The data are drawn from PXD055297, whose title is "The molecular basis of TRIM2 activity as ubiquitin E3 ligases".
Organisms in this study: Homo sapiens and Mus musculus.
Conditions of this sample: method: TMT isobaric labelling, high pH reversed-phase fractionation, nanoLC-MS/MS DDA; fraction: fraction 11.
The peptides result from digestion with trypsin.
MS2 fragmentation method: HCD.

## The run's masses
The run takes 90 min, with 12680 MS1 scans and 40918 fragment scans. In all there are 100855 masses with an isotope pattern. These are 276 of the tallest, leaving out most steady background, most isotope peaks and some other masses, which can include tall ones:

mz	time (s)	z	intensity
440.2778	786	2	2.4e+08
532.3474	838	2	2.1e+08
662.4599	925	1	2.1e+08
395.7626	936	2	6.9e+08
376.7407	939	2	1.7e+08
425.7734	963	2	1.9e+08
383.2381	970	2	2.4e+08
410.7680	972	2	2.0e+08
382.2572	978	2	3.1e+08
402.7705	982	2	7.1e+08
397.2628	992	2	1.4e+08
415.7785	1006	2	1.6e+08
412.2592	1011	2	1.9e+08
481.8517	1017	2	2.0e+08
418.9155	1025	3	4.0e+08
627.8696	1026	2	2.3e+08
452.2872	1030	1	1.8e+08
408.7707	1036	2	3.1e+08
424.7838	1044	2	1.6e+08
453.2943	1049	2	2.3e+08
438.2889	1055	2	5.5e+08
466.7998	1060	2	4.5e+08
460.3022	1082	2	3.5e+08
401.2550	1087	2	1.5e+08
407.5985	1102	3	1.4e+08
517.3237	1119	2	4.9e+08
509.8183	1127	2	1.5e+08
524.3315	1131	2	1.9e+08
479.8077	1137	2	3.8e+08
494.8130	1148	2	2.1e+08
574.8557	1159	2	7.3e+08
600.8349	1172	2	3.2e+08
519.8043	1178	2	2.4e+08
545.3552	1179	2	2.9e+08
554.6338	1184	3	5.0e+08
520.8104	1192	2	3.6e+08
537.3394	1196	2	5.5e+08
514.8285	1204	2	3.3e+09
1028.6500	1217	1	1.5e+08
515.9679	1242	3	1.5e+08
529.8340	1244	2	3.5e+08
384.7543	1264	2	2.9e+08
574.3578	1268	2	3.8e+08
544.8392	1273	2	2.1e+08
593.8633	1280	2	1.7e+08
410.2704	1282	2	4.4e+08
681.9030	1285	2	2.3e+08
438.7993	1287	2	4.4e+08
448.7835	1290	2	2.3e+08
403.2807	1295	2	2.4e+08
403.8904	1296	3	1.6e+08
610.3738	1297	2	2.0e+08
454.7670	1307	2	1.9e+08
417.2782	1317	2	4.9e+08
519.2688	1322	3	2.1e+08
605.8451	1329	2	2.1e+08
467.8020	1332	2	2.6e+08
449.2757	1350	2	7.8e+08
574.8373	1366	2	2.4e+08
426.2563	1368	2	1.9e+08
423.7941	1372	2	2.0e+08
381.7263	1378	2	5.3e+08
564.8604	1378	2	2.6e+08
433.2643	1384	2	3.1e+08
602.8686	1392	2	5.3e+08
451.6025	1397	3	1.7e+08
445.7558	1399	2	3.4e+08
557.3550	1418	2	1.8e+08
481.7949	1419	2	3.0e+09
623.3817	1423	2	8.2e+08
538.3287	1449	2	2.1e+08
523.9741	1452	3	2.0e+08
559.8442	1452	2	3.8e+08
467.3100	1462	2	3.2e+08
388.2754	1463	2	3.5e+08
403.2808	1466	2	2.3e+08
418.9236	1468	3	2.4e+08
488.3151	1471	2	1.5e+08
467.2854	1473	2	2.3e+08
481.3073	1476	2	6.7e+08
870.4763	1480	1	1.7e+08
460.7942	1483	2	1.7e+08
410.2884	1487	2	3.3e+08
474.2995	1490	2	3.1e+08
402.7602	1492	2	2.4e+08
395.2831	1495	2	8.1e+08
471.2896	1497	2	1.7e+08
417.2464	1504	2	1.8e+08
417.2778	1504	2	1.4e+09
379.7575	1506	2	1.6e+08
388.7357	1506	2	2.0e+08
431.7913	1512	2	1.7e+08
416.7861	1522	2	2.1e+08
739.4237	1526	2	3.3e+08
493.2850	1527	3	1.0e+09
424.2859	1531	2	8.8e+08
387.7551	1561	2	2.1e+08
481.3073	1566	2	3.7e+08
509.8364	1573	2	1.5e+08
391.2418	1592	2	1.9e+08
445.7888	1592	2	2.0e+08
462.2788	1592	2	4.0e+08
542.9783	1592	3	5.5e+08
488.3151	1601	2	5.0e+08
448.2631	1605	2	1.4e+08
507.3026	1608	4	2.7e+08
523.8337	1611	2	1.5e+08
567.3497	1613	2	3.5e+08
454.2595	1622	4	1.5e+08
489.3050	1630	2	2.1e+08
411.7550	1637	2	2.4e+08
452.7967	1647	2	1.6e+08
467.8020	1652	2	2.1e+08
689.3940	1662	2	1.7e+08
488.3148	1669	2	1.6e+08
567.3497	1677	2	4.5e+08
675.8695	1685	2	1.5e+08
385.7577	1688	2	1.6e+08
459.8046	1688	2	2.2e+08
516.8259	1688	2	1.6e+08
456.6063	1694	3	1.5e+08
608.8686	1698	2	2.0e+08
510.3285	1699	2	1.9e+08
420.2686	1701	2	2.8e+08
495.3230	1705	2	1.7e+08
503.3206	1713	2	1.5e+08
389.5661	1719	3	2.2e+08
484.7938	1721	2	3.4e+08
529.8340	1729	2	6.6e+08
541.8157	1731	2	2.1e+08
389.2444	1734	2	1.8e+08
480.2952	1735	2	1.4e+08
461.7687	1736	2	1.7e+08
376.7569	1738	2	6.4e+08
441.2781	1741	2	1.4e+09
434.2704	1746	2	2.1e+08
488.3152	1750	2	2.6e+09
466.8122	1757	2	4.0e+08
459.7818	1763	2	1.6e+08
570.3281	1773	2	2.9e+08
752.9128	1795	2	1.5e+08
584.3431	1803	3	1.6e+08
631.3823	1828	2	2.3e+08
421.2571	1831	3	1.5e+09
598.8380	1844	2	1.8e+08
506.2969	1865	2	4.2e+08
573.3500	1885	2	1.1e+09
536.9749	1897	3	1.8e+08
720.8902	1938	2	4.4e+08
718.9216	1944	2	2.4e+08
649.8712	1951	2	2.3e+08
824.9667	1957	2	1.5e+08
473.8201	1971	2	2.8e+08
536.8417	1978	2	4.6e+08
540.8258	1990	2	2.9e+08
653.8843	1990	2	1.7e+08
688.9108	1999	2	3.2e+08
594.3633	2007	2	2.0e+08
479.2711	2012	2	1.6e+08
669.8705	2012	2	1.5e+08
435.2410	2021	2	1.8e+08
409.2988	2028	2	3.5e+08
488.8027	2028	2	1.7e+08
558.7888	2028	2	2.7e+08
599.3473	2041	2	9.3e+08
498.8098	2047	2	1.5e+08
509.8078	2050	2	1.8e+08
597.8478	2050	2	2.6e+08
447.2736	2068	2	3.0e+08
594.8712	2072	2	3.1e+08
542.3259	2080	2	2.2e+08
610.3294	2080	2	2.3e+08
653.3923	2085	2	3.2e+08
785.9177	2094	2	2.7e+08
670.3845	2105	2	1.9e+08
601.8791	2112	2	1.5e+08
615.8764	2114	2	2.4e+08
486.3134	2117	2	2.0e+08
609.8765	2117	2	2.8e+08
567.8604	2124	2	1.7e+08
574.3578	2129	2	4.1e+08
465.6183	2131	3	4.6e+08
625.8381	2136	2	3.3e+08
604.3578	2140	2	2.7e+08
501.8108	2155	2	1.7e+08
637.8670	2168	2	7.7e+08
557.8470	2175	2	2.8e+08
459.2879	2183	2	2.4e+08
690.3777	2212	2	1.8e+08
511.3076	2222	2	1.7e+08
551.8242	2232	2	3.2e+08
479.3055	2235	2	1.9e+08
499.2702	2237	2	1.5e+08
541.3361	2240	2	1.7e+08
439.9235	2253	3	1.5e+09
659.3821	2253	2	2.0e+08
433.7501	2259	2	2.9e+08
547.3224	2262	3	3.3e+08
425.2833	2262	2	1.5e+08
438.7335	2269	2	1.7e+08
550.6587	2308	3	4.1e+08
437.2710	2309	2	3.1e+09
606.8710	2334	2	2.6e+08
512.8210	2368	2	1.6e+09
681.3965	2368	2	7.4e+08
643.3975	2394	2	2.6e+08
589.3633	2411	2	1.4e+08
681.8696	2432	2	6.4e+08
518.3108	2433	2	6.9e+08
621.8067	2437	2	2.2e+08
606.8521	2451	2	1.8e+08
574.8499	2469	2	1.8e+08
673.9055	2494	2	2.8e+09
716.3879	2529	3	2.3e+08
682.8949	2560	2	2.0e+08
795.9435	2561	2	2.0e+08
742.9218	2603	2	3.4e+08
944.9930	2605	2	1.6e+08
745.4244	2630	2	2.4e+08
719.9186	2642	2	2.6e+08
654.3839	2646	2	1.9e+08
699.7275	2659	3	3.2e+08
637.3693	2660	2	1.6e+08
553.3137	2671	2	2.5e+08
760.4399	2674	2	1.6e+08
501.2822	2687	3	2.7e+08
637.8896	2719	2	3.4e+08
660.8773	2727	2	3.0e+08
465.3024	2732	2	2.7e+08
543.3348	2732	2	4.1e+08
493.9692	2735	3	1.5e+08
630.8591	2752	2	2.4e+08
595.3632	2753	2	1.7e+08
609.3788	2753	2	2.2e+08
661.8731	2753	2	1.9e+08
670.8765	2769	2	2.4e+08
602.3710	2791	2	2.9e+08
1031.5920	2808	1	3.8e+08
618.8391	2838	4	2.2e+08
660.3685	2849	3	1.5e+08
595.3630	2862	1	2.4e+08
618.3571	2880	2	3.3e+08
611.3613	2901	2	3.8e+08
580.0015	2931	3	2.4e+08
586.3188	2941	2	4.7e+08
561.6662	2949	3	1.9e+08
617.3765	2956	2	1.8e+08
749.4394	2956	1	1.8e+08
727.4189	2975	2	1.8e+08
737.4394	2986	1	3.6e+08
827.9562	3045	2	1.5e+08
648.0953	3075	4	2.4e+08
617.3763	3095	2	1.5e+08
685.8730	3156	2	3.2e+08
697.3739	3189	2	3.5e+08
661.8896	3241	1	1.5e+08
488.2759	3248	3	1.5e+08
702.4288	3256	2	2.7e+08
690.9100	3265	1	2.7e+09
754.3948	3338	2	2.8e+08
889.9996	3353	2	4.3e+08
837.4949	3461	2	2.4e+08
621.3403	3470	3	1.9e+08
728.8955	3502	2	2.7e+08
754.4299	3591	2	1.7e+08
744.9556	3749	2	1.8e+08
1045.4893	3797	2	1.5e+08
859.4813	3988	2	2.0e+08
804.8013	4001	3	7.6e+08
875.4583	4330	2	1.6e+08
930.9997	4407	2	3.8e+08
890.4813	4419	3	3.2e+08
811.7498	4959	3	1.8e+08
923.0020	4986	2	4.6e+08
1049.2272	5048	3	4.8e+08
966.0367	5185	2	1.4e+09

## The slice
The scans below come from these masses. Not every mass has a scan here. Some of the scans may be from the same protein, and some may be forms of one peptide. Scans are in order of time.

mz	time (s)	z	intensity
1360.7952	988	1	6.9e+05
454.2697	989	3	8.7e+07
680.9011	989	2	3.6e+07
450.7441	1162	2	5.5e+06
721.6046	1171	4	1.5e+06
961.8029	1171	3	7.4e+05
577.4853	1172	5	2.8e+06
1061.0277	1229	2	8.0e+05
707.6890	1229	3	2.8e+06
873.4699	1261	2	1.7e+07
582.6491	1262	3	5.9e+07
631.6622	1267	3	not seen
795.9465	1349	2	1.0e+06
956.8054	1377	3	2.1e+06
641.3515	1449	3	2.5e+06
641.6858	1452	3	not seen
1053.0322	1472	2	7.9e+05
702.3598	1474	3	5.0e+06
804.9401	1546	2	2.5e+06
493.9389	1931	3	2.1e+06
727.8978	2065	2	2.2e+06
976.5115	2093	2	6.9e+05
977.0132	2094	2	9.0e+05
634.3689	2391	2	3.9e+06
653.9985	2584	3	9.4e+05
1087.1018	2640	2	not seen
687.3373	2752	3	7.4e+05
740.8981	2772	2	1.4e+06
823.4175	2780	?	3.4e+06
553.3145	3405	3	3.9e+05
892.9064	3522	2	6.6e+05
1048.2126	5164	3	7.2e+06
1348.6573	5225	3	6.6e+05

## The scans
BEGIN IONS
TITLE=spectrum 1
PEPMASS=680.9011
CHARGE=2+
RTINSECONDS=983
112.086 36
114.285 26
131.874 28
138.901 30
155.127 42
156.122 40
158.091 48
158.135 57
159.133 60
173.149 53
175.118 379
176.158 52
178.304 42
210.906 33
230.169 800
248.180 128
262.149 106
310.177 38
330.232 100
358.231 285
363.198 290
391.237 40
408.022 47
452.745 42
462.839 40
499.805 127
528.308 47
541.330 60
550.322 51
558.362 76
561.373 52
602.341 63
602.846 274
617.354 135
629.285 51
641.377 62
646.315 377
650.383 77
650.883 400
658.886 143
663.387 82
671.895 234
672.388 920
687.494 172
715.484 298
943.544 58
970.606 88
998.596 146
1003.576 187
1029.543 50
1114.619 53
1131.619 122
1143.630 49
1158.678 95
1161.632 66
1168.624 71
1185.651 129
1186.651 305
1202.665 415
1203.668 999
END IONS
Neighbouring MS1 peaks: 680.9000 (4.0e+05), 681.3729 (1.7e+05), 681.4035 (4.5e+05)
Ions assigned: y1 at 175.118; y2 at 262.149; y3 at 363.198; y6 at 646.315; y7 at 1003.576; b1 at 358.231; b2 at 715.484; b5 at 998.596; b5²⁺ at 499.805; b6²⁺ at 550.322; y1-NH3 at 158.091; y6-NH3 at 629.285; b6-H2O²⁺ at 541.330; a1 at 330.232; a2 at 687.494; a5 at 970.606; p-H2O²⁺ at 671.895; p-NH3²⁺ at 672.388; internal K(tmt)PGE at 641.377; immonium R-NH3 at 112.086; whole tag at 230.169
Top hit: (tmt)-QK(tmt)PGETSR
How sure: fairly high, 90%

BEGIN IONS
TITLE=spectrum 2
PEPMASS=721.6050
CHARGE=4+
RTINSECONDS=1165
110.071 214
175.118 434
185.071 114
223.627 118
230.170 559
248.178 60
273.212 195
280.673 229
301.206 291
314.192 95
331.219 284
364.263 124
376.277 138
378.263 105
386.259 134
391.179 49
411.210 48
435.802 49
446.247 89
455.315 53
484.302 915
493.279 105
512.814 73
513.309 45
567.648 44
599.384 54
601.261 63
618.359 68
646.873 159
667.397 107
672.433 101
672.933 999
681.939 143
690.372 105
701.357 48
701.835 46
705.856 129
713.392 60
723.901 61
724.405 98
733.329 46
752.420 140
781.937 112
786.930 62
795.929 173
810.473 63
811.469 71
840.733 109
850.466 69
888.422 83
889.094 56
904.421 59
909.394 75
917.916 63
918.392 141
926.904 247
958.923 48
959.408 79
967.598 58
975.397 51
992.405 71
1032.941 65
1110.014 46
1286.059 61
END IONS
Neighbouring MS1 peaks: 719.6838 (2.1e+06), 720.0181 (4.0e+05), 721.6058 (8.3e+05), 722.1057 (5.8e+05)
Ions assigned: y1 at 175.118; y2 at 331.219; y3 at 446.247; y3²⁺ at 223.627; y6²⁺ at 391.179; b1 at 301.206; b3²⁺ at 378.263; b5 at 967.598; b5²⁺ at 484.302; b6²⁺ at 512.814; b9²⁺ at 618.359; b10²⁺ at 646.873; b12²⁺ at 723.901; b13²⁺ at 752.420; b14²⁺ at 795.929; y2-NH3 at 314.192; y5-NH3 at 601.261; y9-NH3 at 992.405; b14-H2O²⁺ at 786.930; a1 at 273.212; internal PK(tmt) at 455.315; internal PK(tmt)PD at 667.397; immonium H at 110.071; whole tag at 230.170; b12²⁺ iso1 at 724.405
Top hit: (tmt)-APK(tmt)PDGPGGGPGGSHM(ox)GGNYGDDRR
How sure: high, 99%

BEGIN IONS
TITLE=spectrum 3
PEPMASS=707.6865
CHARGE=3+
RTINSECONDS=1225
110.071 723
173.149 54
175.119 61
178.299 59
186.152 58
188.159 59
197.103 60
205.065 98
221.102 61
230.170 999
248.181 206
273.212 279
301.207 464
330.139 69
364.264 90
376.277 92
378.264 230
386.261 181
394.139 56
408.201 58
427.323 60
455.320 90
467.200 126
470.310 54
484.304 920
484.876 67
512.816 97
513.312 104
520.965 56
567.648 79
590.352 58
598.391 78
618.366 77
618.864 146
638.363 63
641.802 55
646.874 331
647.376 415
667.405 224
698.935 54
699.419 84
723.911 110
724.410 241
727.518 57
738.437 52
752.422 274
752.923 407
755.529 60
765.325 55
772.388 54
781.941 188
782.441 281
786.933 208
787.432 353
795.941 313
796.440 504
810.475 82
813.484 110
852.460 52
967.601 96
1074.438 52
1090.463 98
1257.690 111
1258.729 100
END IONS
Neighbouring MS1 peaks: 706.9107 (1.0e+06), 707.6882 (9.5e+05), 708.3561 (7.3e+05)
Relative to scan 2, the neutral mass is about 762.35 Da lighter. Recurring here: that scan's b5, b5²⁺, b6²⁺, b9²⁺, b10²⁺, b12²⁺, b13²⁺ and b14²⁺.
Ions assigned: y4 at 394.139; b1 at 301.207; b3 at 755.529; b3²⁺ at 378.264; b5 at 967.601; b5²⁺ at 484.304; b6²⁺ at 512.816; b9²⁺ at 618.366; b10²⁺ at 646.874; b12²⁺ at 723.911; b13²⁺ at 752.422; b14²⁺ at 795.941; y5-CH4SO at 467.200; y9-CH4SO at 765.325; y14-CH4SO at 1090.463; b10-NH3²⁺ at 638.363; b14-H2O²⁺ at 786.933; b14-NH3²⁺ at 787.432; a1 at 273.212; a3 at 727.518; internal M(ox)G at 205.065; internal PK(tmt)-CO at 427.323; internal PK(tmt) at 455.320; internal PK(tmt)PD at 667.405; immonium H at 110.071; whole tag at 230.170; b10²⁺ iso1 at 647.376; b13²⁺ iso1 at 752.923; b14²⁺ iso1 at 796.440
Top hit: (tmt)-APK(tmt)PDGPGGGPGGSHM(ox)GGN
How sure: high, 99%

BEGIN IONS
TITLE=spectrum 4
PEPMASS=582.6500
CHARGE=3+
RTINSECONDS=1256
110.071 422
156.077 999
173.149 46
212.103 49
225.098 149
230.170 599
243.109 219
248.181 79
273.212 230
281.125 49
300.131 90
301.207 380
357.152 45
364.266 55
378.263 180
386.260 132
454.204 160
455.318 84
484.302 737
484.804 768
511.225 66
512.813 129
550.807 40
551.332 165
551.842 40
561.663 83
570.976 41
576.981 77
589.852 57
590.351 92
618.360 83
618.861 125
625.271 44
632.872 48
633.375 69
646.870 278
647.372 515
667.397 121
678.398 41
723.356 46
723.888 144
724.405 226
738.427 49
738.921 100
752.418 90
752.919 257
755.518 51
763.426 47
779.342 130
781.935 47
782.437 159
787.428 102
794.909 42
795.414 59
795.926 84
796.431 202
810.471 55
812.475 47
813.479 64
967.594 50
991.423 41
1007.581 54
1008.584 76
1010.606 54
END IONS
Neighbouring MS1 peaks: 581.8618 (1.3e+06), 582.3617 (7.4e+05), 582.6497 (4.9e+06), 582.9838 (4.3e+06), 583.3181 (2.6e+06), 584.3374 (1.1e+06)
Against scan 3, the neutral mass is about 375.11 Da lighter. Shared peaks include scan 3's b3, b3²⁺, b5, b5²⁺, b6²⁺, b9²⁺, b10²⁺ and b13²⁺.
Ions assigned: y1 at 156.077; y2 at 243.109; y3 at 300.131; y4 at 357.152; y5 at 454.204; y6 at 511.225; y8 at 625.271; y10 at 779.342; y12 at 991.423; b1 at 301.207; b3 at 755.518; b3²⁺ at 378.263; b5 at 967.594; b5²⁺ at 484.302; b6²⁺ at 512.813; b8²⁺ at 589.852; b9²⁺ at 618.360; b10²⁺ at 646.870; b13²⁺ at 752.418; y2-H2O at 225.098; b14-NH3²⁺ at 787.428; a1 at 273.212; internal GPG at 212.103; internal PK(tmt) at 455.318; internal PK(tmt)PD at 667.397; immonium H at 110.071; whole tag at 230.170; b5²⁺ iso1 at 484.804; b9²⁺ iso1 at 618.861
Top hit: (tmt)-APK(tmt)PDGPGGGPGGSH
How sure: high, 99%

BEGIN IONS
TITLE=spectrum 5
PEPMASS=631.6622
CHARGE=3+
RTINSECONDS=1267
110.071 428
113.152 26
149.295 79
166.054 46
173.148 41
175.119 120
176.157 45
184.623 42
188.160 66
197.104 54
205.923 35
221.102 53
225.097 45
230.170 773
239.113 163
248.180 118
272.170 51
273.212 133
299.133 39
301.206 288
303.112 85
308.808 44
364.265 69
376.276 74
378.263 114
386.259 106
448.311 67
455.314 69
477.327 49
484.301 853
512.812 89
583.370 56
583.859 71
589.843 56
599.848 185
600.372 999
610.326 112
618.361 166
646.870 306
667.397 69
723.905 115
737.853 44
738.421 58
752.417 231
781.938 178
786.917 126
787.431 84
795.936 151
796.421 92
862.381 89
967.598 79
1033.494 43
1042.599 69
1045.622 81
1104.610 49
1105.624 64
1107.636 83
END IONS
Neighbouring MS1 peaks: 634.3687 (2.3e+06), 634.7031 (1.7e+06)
Compared with scan 3, the neutral mass is about 228.07 Da lighter. The peaks in common include scan 3's b5, b5²⁺, b6²⁺, b9²⁺, b10²⁺, b12²⁺, b13²⁺ and b14²⁺.
Ions assigned: y1 at 166.054; y2 at 303.112; b1 at 301.206; b3²⁺ at 378.263; b5 at 967.598; b5²⁺ at 484.301; b6²⁺ at 512.812; b8²⁺ at 589.843; b9²⁺ at 618.361; b10²⁺ at 646.870; b12²⁺ at 723.905; b13²⁺ at 752.417; b14²⁺ at 795.936; y2-CH4SO at 239.113; y11-CH4SO at 862.381; b14-NH3²⁺ at 787.431; a1 at 273.212; p-CH4SO³⁺ at 610.326; internal SH-CO at 197.104; internal SH at 225.097; internal PGGS at 299.133; internal PK(tmt) at 455.314; internal PK(tmt)PD at 667.397; immonium H at 110.071; whole tag at 230.170
Top hit: (tmt)-APK(tmt)PDGPGGGPGGSHM(ox)
How sure: high, 99%

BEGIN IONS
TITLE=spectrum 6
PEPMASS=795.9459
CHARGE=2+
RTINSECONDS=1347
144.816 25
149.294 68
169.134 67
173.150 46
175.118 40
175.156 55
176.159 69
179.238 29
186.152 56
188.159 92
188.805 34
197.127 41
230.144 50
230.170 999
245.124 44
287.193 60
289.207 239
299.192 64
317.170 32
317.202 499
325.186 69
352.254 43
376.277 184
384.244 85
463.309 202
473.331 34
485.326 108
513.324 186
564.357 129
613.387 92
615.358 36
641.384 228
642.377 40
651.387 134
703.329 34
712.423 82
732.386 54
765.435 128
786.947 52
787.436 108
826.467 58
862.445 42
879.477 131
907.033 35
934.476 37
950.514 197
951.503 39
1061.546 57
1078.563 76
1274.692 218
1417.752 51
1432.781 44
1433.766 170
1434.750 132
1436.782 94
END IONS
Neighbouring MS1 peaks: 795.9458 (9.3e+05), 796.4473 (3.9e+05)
Ions assigned: y1 at 376.277; y2 at 463.309; y3 at 564.357; y4 at 651.387; y5 at 765.435; y6 at 879.477; y7 at 950.514; y8 at 1078.563; y10 at 1274.692; b1 at 317.202; b3 at 513.324; b4 at 641.384; b5 at 712.423; b6 at 826.467; y6-NH3 at 862.445; y8-NH3 at 1061.546; a1 at 289.207; a3 at 485.326; a4 at 613.387; p-H2O²⁺ at 786.947; p-NH3²⁺ at 787.436; internal PV-CO at 169.134; internal PV at 197.127; internal PVQ at 325.186; whole tag at 230.170
Top hit: (tmt)-SPVQANNSTSK(tmt)
How sure: high, 99%

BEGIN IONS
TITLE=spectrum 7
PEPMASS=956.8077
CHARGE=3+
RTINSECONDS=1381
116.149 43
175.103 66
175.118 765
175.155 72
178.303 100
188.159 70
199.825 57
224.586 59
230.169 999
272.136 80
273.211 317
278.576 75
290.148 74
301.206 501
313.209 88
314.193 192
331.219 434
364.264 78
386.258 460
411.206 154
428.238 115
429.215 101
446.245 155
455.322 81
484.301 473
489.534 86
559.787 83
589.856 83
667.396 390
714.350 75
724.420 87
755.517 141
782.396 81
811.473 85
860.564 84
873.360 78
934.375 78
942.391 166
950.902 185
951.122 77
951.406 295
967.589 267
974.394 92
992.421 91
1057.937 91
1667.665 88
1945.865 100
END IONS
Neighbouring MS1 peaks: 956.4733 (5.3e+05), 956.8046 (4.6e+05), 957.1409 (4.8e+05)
Ions assigned: y1 at 175.118; y2 at 331.219; y3 at 446.245; y20²⁺ at 950.902; b1 at 301.206; b3 at 755.517; b5 at 967.589; b5²⁺ at 484.301; b8²⁺ at 589.856; y2-H2O at 313.209; y2-NH3 at 314.193; y3-H2O at 428.238; y3-NH3 at 429.215; y4-H2O²⁺ at 272.136; y9-NH3 at 992.421; y20-NH3²⁺ at 942.391; a1 at 273.211; internal PK(tmt)PD at 667.396; internal PK(tmt)PDG at 724.420; whole tag at 230.169; y20²⁺ iso1 at 951.406
Top hit: (tmt)-APK(tmt)PDGPGGGPGGSHMGGNYGDDRR isolated at M+1
How sure: fairly high, 90%

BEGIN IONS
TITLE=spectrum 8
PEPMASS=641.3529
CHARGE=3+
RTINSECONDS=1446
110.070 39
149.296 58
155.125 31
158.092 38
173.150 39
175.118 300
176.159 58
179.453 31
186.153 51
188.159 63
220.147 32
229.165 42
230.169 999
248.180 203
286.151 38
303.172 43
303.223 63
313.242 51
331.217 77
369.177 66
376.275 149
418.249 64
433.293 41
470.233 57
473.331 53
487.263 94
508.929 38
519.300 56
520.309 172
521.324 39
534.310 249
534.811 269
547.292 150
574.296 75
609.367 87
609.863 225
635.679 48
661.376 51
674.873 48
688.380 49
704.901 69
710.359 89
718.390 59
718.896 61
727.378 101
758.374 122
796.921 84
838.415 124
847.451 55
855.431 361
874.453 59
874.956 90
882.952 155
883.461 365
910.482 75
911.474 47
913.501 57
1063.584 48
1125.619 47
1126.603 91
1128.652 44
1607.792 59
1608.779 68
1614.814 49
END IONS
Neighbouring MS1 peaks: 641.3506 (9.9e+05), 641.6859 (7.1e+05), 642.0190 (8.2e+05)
Ions assigned: y1 at 175.118; y2 at 303.172; y4 at 487.263; y5 at 574.296; y7 at 758.374; y8 at 855.431; y10²⁺ at 688.380; b1 at 331.217; b2 at 418.249; b3 at 547.292; b4 at 710.359; b5²⁺ at 534.310; b8²⁺ at 674.873; b9²⁺ at 718.390; b12²⁺ at 874.453; y1-NH3 at 158.092; y2-NH3 at 286.151; y4-NH3 at 470.233; y8-NH3 at 838.415; a1 at 303.223; a3 at 519.300; p-NH3³⁺ at 635.679; internal PPSS at 369.177; whole tag at 230.169; b5²⁺ iso1 at 534.811; b9²⁺ iso1 at 718.896; b12²⁺ iso1 at 874.956
Top hit: (tmt)-TSEYK(tmt)PPSSPSQR
How sure: high, 99%

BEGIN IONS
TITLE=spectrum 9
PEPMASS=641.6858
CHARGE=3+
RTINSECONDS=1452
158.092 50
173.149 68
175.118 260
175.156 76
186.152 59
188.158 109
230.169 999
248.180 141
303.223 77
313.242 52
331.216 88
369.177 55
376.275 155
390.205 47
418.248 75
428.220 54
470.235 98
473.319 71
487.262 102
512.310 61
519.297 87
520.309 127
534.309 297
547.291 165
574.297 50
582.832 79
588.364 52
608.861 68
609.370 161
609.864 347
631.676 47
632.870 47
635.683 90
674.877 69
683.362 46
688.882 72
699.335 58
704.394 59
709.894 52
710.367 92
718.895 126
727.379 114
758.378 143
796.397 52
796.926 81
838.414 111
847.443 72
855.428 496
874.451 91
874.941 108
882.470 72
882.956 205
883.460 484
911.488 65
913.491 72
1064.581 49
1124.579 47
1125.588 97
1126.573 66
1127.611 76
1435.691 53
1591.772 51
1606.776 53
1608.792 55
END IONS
Ions assigned: y1 at 175.118; y3 at 390.205; y4 at 487.262; y5 at 574.297; y7 at 758.378; y8 at 855.428; y8²⁺ at 428.220; b1 at 331.216; b2 at 418.248; b3 at 547.291; b5²⁺ at 534.309; b6²⁺ at 582.832; b8²⁺ at 674.877; y1-NH3 at 158.092; y4-NH3 at 470.235; a1 at 303.223; a3 at 519.297; internal PPSS at 369.177; whole tag at 230.169
Top hit: (tmt)-TSEYK(tmt)PPSSPSQR isolated at M+1
How sure: high, 99%

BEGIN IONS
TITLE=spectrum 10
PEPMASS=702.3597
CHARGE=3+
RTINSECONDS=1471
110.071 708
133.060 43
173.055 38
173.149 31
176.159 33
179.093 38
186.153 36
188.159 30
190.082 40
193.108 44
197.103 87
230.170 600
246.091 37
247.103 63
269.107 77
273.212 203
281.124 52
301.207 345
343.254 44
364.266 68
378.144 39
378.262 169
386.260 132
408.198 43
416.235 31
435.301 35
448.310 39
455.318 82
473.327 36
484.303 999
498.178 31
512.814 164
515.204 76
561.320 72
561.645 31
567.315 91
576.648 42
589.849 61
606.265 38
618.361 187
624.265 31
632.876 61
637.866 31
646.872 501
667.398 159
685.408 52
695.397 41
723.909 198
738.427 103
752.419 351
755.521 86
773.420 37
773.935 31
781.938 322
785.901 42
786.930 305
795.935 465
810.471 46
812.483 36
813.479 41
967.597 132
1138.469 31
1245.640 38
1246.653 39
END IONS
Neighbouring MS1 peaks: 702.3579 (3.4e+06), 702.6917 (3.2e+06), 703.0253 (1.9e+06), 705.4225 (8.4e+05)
Relative to scan 3, the neutral mass is about 15.98 Da lighter. Recurring here: scan 3's b5, b5²⁺, b6²⁺, b9²⁺, b10²⁺, b12²⁺, b13²⁺ and b14²⁺.
Ions assigned: y1 at 133.060; y2 at 190.082; y3 at 247.103; y4 at 378.144; y5 at 515.204; y14 at 1138.469; b1 at 301.207; b3 at 755.521; b3²⁺ at 378.262; b5 at 967.597; b5²⁺ at 484.303; b6²⁺ at 512.814; b8²⁺ at 589.849; b9²⁺ at 618.361; b10²⁺ at 646.872; b11²⁺ at 695.397; b12²⁺ at 723.909; b13²⁺ at 752.419; b14²⁺ at 795.935; y2-NH3 at 173.055; y5-NH3 at 498.178; b10-H2O²⁺ at 637.866; b14-H2O²⁺ at 786.930; a1 at 273.212; internal MGG at 246.091; internal HM at 269.107; internal PK(tmt) at 455.318; internal PK(tmt)PD at 667.398; immonium H at 110.071; whole tag at 230.170
Top hit: (tmt)-APK(tmt)PDGPGGGPGGSHMGGN
How sure: high, 99%

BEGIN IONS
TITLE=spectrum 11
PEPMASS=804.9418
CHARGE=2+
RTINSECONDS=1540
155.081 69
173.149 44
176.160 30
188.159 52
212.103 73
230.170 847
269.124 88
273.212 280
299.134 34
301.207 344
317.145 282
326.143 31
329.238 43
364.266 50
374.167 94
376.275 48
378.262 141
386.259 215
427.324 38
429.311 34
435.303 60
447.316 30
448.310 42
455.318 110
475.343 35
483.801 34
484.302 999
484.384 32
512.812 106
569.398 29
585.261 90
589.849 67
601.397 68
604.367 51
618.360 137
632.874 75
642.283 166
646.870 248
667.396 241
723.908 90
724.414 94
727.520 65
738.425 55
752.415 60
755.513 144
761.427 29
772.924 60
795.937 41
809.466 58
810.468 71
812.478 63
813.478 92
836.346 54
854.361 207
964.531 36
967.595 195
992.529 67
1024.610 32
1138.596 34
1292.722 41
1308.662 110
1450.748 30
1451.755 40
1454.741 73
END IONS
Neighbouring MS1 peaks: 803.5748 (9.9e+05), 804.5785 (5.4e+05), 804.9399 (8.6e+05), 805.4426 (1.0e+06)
Compared with scan 4, the neutral mass is about 137.06 Da lighter. The peaks in common include scan 4's b1, b3, b5, b8²⁺, b9²⁺, b10²⁺ and b13²⁺. Shifted by that mass: scan 4's y5 to 317.145 (y4 here), y6 to 374.167 (y5 here), y10 to 642.283 (y9 here), y12 to 854.361 (y11 here).
Ions assigned: y4 at 317.145; y5 at 374.167; y8 at 585.261; y9 at 642.283; y11 at 854.361; y13 at 1308.662; b1 at 301.207; b3 at 755.513; b5 at 967.595; b6 at 1024.610; b8²⁺ at 589.849; b9²⁺ at 618.360; b10 at 1292.722; b10²⁺ at 646.870; b12²⁺ at 723.908; b13²⁺ at 752.415; y4-H2O at 299.134; y11-H2O at 836.346; a1 at 273.212; a3 at 727.520; p-H2O²⁺ at 795.937; internal GPG at 212.103; internal GPGG at 269.124; internal PK(tmt)PD at 667.396; internal PK(tmt)PDG at 724.414; whole tag at 230.170
Top hit: (tmt)-APK(tmt)PDGPGGGPGGS
How sure: high, 99%

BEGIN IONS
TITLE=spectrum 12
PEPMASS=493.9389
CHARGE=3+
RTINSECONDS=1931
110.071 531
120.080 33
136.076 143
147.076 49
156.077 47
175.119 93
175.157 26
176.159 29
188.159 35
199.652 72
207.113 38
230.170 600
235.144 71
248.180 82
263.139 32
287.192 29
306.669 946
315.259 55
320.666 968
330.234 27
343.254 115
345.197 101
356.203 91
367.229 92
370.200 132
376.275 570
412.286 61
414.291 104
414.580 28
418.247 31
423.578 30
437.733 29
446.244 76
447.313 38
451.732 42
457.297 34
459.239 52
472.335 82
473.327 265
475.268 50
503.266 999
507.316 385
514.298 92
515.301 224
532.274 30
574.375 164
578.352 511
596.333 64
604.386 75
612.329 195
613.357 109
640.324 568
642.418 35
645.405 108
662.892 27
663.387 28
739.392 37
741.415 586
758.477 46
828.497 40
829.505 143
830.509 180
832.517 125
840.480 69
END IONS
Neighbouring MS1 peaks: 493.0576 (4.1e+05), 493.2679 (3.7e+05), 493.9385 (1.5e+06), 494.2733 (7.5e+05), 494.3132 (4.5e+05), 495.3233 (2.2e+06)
Ions assigned: y1 at 376.275; y2 at 507.316; y3 at 578.352; y4 at 741.415; y5 at 840.480; b1 at 345.197; b2 at 446.244; b3 at 503.266; b4 at 640.324; b4²⁺ at 320.666; b5 at 739.392; b5²⁺ at 370.200; b6²⁺ at 451.732; a2 at 418.247; a3 at 475.268; a4 at 612.329; internal VY-CO at 235.144; internal VY at 263.139; immonium H at 110.071; immonium Y at 136.076; whole tag at 230.170
Top hit: (tmt)-DTGHVYAMK(tmt)
How sure: high, 99%

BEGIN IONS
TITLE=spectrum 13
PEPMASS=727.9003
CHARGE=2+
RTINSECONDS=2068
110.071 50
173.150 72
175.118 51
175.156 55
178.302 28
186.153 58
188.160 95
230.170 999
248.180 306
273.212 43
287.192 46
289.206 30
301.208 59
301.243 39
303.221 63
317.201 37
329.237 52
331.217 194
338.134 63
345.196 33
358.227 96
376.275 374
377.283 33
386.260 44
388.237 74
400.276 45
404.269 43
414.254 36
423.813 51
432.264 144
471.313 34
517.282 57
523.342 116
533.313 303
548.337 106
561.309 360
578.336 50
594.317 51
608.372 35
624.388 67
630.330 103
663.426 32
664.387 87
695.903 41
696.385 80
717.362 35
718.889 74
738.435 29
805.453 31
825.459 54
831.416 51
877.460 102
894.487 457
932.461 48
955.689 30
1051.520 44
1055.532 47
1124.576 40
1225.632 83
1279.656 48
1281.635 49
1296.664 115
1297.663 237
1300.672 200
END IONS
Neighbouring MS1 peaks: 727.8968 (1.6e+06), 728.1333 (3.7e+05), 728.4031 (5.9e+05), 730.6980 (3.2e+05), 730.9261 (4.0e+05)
Ions assigned: none made
Top hit: no confident match

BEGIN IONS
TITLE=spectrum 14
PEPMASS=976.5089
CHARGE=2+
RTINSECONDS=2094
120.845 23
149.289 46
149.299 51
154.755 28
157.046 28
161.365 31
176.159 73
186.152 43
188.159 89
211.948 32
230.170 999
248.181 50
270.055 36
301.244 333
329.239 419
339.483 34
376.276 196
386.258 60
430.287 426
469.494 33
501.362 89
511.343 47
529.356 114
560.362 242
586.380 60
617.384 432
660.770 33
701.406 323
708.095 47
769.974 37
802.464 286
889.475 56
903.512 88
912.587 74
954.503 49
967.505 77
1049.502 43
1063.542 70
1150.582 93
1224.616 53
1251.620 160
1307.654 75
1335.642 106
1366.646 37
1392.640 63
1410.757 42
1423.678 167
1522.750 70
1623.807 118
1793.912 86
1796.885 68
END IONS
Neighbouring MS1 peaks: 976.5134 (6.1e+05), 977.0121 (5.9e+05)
Ions assigned: y1 at 376.276; y3 at 560.362; y4 at 617.384; y7 at 903.512; y8 at 1063.542; y10 at 1251.620; y11 at 1366.646; y12 at 1423.678; y13 at 1522.750; b1 at 329.239; b2 at 430.287; b3 at 529.356; b4 at 586.380; b5 at 701.406; b7 at 889.475; b11 at 1335.642; b3-H2O at 511.343; a1 at 301.244; a3 at 501.362; a11 at 1307.654; p-H2O²⁺ at 967.505; whole tag at 230.170
Top hit: (tmt)-VTVGDTSC(cam)TGQGPSK(tmt)
How sure: high, 99%

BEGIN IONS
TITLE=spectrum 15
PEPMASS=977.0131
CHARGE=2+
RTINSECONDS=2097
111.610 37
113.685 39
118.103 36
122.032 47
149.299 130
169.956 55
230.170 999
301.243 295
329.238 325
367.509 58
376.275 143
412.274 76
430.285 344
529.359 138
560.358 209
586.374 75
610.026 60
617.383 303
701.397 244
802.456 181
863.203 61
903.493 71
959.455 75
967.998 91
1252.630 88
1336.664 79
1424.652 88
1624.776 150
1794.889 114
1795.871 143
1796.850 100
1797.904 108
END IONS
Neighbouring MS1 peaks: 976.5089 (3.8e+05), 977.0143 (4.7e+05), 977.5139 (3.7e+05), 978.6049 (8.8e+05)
Ions assigned: y1 at 376.275; y3 at 560.358; y4 at 617.383; y7 at 903.493; b1 at 329.238; b2 at 430.285; b3 at 529.359; b4 at 586.374; b5 at 701.397; b6 at 802.456; b2-H2O at 412.274; a1 at 301.243; p-NH3²⁺ at 967.998; whole tag at 230.170
Top hit: (tmt)-VTVGDTSC(cam)TGQGPSK(tmt) isolated at M+1
How sure: high, 99%

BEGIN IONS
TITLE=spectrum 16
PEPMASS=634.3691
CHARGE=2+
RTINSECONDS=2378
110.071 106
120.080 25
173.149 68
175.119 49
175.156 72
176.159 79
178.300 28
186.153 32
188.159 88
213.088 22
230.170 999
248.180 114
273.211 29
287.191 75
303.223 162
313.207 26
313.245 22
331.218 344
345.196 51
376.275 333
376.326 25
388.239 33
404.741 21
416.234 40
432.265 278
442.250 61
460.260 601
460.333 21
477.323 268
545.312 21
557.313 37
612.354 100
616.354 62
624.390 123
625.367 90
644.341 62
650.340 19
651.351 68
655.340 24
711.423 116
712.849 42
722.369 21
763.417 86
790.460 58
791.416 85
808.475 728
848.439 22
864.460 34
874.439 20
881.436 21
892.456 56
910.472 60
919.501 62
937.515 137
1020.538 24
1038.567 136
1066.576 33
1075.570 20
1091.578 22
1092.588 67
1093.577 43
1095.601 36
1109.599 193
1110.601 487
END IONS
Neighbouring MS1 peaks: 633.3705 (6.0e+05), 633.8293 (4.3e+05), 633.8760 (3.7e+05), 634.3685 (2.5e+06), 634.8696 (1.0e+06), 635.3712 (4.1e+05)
Ions assigned: y1 at 376.275; y2 at 477.323; y3 at 624.390; y4 at 711.423; y5 at 808.475; y5²⁺ at 404.741; y6 at 937.515; b1 at 331.218; b2 at 460.260; b3 at 557.313; b4 at 644.341; b5 at 791.416; b6 at 892.456; y5-H2O at 790.460; y6-H2O at 919.501; b2-H2O at 442.250; a1 at 303.223; a2 at 432.265; a4 at 616.354; a5 at 763.417; a6 at 864.460; p-H2O²⁺ at 625.367; immonium F at 120.080; whole tag at 230.170
Top hit: (tmt)-TEPSFTK(tmt)
How sure: high, 99%

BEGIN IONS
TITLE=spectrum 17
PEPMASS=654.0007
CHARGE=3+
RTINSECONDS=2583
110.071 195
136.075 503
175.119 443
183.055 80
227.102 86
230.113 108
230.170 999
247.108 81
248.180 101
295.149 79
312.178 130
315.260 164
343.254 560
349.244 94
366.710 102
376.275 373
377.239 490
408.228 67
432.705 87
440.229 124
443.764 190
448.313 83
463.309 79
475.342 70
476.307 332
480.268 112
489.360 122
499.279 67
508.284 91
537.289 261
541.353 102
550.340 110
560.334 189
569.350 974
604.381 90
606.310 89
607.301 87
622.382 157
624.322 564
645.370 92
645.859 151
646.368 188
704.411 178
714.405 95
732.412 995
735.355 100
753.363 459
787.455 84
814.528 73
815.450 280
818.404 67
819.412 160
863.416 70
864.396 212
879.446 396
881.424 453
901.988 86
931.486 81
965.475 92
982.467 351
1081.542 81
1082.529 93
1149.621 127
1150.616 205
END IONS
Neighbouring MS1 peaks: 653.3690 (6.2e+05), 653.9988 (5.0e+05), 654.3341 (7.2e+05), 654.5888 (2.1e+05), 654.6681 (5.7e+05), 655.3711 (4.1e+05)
Ions assigned: y1 at 175.119; y2 at 312.178; y4 at 480.268; y5 at 537.289; y6 at 624.322; y7 at 753.363; y8 at 881.424; y9 at 982.467; y10 at 1081.542; b1 at 343.254; b3 at 569.350; b4 at 732.412; b5 at 879.446; y2-NH3 at 295.149; y6-H2O at 606.310; y7-H2O at 735.355; y8-H2O at 863.416; y8-NH3 at 864.396; y8-NH3²⁺ at 432.705; b4-H2O at 714.405; b5-CH4SO at 815.450; a1 at 315.260; a3 at 541.353; internal PE at 227.102; internal TQ at 230.113; immonium H at 110.071; immonium Y at 136.075; whole tag at 230.170
Top hit: (tmt)-LPEYM(ox)VTQESGPAHR
How sure: high, 99%

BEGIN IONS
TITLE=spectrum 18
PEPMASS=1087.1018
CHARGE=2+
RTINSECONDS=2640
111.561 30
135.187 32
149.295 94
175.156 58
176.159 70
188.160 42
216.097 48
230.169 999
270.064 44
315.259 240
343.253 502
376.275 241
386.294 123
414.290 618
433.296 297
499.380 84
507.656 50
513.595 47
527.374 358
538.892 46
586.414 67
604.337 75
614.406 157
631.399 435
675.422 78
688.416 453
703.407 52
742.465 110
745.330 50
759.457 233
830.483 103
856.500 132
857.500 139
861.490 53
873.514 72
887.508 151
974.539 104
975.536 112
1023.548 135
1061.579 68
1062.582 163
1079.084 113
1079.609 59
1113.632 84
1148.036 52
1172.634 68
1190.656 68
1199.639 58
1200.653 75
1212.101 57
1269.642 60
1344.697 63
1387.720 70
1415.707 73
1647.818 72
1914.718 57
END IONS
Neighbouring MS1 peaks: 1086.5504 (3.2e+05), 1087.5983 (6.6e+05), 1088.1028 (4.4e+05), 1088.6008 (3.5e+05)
Ions assigned: y1 at 376.275; y2 at 433.296; y4 at 631.399; y5 at 688.416; y6 at 759.457; y7 at 830.483; y8 at 887.508; y9 at 974.539; y10 at 1061.579; b1 at 343.253; b2 at 414.290; b3 at 527.374; b4 at 614.406; b5 at 742.465; b6 at 856.500; b9 at 1199.639; a1 at 315.259; a2 at 386.294; a3 at 499.380; a4 at 586.414; internal SQ at 216.097; whole tag at 230.169; b6 iso1 at 857.500; y9 iso1 at 975.536
Top hit: (tmt)-LALSQNQQSSGAAGPTGK(tmt)
How sure: high, 99%

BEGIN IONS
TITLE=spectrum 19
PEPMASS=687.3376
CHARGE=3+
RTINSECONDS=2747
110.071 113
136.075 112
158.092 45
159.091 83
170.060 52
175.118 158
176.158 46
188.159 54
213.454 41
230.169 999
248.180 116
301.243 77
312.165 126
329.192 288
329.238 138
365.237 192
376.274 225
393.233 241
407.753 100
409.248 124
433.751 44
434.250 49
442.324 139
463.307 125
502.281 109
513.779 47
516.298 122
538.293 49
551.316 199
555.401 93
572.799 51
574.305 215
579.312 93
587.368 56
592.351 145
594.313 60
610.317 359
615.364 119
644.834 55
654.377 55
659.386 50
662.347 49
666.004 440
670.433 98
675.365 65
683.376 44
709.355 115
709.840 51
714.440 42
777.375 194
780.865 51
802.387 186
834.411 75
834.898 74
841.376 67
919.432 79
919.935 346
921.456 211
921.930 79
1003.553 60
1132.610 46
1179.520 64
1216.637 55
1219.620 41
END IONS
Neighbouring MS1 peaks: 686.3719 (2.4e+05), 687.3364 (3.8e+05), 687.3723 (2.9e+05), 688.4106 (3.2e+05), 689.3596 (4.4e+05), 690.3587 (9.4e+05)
Ions assigned: y1 at 175.118; y3 at 329.192; y5²⁺ at 409.248; y7 at 1003.553; y7²⁺ at 502.281; y9 at 1219.620; y9²⁺ at 610.317; b1 at 393.233; b2 at 579.312; b4 at 841.376; y1-NH3 at 158.092; y3-NH3 at 312.165; b3-CH4SO at 662.347; b4-CH4SO at 777.375; b8-CH4SO at 1179.520; a1 at 365.237; a2 at 551.316; p-CH4SO³⁺ at 666.004; internal GEMK(tmt) at 675.365; immonium Y at 136.075; immonium W at 159.091; whole tag at 230.169
Top hit: (tmt)-YWM(ox)DSEGEMK(tmt)PGR
How sure: high, 99%

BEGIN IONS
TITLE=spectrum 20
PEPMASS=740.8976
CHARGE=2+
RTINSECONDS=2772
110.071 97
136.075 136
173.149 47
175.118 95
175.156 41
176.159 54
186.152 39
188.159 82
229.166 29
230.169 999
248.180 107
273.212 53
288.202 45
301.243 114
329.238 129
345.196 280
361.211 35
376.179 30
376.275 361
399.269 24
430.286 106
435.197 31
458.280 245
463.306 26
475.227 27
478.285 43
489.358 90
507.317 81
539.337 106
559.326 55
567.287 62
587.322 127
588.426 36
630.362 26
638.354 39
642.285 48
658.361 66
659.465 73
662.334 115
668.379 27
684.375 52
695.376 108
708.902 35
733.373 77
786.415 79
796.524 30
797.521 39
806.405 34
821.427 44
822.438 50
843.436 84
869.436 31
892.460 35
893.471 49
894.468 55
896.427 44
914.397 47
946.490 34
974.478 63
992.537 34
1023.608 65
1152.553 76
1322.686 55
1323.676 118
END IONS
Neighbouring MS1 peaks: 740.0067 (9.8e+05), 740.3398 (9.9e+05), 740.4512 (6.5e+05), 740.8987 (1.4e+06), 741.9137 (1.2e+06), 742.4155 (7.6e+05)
Ions assigned: y1 at 376.275; y2 at 507.317; y3 at 638.354; y4 at 695.376; y6 at 894.468; y8 at 1152.553; b1 at 329.238; b2 at 458.280; b3 at 587.322; b4 at 658.361; b5 at 786.415; b6 at 843.436; b7 at 974.478; y5-NH3 at 806.405; a1 at 301.243; a2 at 430.286; a3 at 559.326; a4 at 630.362; whole tag at 230.169
Top hit: (tmt)-VEEAQGMMK(tmt)
How sure: high, 99%

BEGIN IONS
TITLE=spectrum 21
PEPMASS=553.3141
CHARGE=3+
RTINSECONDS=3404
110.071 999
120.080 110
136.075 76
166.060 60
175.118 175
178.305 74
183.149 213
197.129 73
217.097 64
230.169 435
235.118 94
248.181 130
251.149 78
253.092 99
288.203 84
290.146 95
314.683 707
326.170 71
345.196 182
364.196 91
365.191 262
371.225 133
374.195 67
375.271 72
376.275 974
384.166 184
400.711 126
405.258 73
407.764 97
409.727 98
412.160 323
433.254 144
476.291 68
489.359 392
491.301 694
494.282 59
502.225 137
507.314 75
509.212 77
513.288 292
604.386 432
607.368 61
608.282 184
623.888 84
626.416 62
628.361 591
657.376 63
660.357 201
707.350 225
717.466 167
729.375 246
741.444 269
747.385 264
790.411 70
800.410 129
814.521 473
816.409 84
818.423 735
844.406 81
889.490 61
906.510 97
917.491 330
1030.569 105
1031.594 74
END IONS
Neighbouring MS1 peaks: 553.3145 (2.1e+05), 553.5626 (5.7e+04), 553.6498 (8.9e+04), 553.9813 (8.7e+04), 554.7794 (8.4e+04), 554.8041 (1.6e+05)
Ions assigned: y1 at 376.275; y2 at 491.301; y3 at 628.361; y3²⁺ at 314.683; y4 at 741.444; y4²⁺ at 371.225; y10²⁺ at 657.376; b1 at 345.196; b3 at 513.288; b4 at 660.357; b5 at 747.385; b6 at 818.423; b7 at 917.491; b8 at 1030.569; b5-H2O at 729.375; b6-H2O at 800.410; a7 at 889.490; internal IH at 251.149; internal HD at 253.092; immonium H at 110.071; immonium F at 120.080; whole tag at 230.169
Top hit: (tmt)-DPAFSAVIHDK(tmt)
How sure: high, 99%

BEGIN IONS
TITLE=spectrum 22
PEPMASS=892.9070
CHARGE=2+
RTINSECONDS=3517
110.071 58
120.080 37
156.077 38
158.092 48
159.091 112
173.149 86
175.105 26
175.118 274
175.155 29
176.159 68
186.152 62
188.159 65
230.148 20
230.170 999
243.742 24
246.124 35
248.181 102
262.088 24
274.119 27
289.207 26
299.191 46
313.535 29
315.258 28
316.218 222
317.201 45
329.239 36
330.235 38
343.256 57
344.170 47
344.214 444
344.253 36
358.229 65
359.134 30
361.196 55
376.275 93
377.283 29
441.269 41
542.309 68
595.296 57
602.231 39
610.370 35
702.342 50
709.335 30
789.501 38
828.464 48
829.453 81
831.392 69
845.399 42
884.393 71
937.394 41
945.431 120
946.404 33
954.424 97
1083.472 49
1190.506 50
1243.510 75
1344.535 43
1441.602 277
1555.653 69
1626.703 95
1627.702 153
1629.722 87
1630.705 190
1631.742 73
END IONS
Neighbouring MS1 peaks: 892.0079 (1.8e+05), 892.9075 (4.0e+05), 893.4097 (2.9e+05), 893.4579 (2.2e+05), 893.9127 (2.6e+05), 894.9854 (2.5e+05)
Ions assigned: y1 at 175.118; y2 at 361.196; y4 at 595.296; y5 at 709.335; y7 at 954.424; y8 at 1083.472; y9 at 1243.510; y10 at 1344.535; y11 at 1441.602; b1 at 344.214; b2 at 441.269; b3 at 542.309; b4 at 702.342; b5 at 831.392; b6 at 945.431; b8 at 1190.506; y1-NH3 at 158.092; y2-NH3 at 344.170; y7-NH3 at 937.394; a1 at 316.218; p-NH3²⁺ at 884.393; internal SW-CO at 246.124; internal TC(cam) at 262.088; internal SW at 274.119; internal PTC(cam) at 359.134; immonium F at 120.080; immonium W at 159.091; whole tag at 230.170
Top hit: (tmt)-NPTC(cam)ENMNFSWR
How sure: high, 99%

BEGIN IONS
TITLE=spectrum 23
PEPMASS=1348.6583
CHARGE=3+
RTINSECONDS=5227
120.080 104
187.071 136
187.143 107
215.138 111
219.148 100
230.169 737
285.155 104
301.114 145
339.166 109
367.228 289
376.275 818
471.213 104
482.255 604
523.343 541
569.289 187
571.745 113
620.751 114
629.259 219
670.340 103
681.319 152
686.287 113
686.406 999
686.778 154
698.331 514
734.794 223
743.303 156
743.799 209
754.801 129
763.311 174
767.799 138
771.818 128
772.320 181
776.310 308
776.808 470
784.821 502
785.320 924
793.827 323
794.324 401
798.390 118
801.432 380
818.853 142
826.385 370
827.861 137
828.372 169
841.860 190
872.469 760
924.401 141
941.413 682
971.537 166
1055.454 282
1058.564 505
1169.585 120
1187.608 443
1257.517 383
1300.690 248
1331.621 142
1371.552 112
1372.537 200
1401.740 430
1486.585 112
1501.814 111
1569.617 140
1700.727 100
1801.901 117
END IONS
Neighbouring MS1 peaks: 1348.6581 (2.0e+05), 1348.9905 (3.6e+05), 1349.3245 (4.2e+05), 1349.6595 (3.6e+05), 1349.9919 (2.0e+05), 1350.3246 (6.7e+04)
Ions assigned: y1 at 376.275; y2 at 523.343; y3 at 686.406; y4 at 801.432; y5 at 872.469; y6 at 971.537; y7 at 1058.564; y8 at 1187.608; y9 at 1300.690; y10 at 1401.740; b1 at 367.228; b2 at 482.255; b3 at 569.289; b4 at 698.331; b5 at 826.385; b6 at 941.413; b6²⁺ at 471.213; b7 at 1055.454; b8²⁺ at 571.745; b9 at 1257.517; b9²⁺ at 629.259; b10 at 1371.552; b10²⁺ at 686.287; b11²⁺ at 743.303; b12²⁺ at 793.827; b9-NH3²⁺ at 620.751; b11-NH3²⁺ at 734.794; b12-NH3 at 1569.617; b12-H2O²⁺ at 784.821; b12-NH3²⁺ at 785.320; b13-NH3²⁺ at 841.860; a5 at 798.390; internal GE at 187.071; internal TI-CO at 187.143; internal TI at 215.138; internal VQG at 285.155; internal GEN at 301.114; immonium F at 120.080; whole tag at 230.169; b11²⁺ iso1 at 743.799; b12²⁺ iso1 at 794.324
Top hit: (tmt)-HDSEQDNSDNNTIFVQGLGENVTIESVADYFK(tmt)
How sure: high, 99%

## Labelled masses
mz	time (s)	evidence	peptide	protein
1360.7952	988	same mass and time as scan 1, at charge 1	(tmt)-QK(tmt)PGETSR	Sub1
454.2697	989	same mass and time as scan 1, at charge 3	(tmt)-QK(tmt)PGETSR	Sub1
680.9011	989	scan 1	(tmt)-QK(tmt)PGETSR	Sub1
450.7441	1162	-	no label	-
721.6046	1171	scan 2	(tmt)-APK(tmt)PDGPGGGPGGSHM(ox)GGNYGDDRR	Fus
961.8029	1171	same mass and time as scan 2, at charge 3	(tmt)-APK(tmt)PDGPGGGPGGSHM(ox)GGNYGDDRR	Fus
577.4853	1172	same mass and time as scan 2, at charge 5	(tmt)-APK(tmt)PDGPGGGPGGSHM(ox)GGNYGDDRR	Fus
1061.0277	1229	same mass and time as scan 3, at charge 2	(tmt)-APK(tmt)PDGPGGGPGGSHM(ox)GGN	Fus
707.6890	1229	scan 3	(tmt)-APK(tmt)PDGPGGGPGGSHM(ox)GGN	Fus
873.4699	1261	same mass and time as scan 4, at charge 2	(tmt)-APK(tmt)PDGPGGGPGGSH	Fus
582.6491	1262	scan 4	(tmt)-APK(tmt)PDGPGGGPGGSH	Fus
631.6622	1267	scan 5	(tmt)-APK(tmt)PDGPGGGPGGSHM(ox)	Fus
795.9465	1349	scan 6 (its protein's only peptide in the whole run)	(tmt)-SPVQANNSTSK(tmt)	Rfx1 (rests on one peptide)
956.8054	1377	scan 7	(tmt)-APK(tmt)PDGPGGGPGGSHMGGNYGDDRR isolated at M+1	Fus
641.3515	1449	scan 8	(tmt)-TSEYK(tmt)PPSSPSQR	KIF26B
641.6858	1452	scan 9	(tmt)-TSEYK(tmt)PPSSPSQR isolated at M+1	KIF26B
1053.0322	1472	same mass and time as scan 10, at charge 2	(tmt)-APK(tmt)PDGPGGGPGGSHMGGN	Fus
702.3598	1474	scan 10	(tmt)-APK(tmt)PDGPGGGPGGSHMGGN	Fus
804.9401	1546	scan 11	(tmt)-APK(tmt)PDGPGGGPGGS	Fus
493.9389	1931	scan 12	(tmt)-DTGHVYAMK(tmt)	Stk38
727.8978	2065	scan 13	no label	-
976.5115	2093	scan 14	(tmt)-VTVGDTSC(cam)TGQGPSK(tmt)	Tarbp2
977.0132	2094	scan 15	(tmt)-VTVGDTSC(cam)TGQGPSK(tmt) isolated at M+1	Tarbp2
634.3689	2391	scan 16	(tmt)-TEPSFTK(tmt)	Dnajc16
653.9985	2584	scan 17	(tmt)-LPEYM(ox)VTQESGPAHR	Tarbp2
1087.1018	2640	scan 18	(tmt)-LALSQNQQSSGAAGPTGK(tmt)	Luc7l3
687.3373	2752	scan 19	(tmt)-YWM(ox)DSEGEMK(tmt)PGR	Sub1
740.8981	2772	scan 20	(tmt)-VEEAQGMMK(tmt)	Luc7l3
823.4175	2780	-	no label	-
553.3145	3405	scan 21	(tmt)-DPAFSAVIHDK(tmt)	KIF26B
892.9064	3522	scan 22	(tmt)-NPTC(cam)ENMNFSWR	Fus
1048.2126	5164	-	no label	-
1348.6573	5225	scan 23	(tmt)-HDSEQDNSDNNTIFVQGLGENVTIESVADYFK(tmt)	Fus

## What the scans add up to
- Scans 1 and 19: 2 peptides of Activated RNA polymerase II transcriptional coactivator p15 (Sub1, P11031). These scans cover residues 40-47 and 88-100 of its 127 residues.
- Scans 2, 3, 4, 5, 7, 10, 11, 22 and 23: 7 peptides of RNA-binding protein FUS (Fus, P56959). These scans cover residues 268-299, 423-434 and 442-466 of its 518 residues.
- Scans 8, 9 and 21: 2 peptides of Kinesin-like protein KIF26B (KIF26B, Q2KJY2, Homo sapiens). These scans cover residues 156-166 and 1076-1088 of its 2108 residues.
- Scans 14, 15 and 17: 2 peptides of RISC-loading complex subunit TARBP2 (Tarbp2, P97473). These scans cover residues 66-80 and 174-188 of its 365 residues.
- Scans 18 and 20: 2 peptides of Luc7-like protein 3 (Luc7l3, Q5SUF2). These scans cover residues 107-124 and 152-160 of its 432 residues.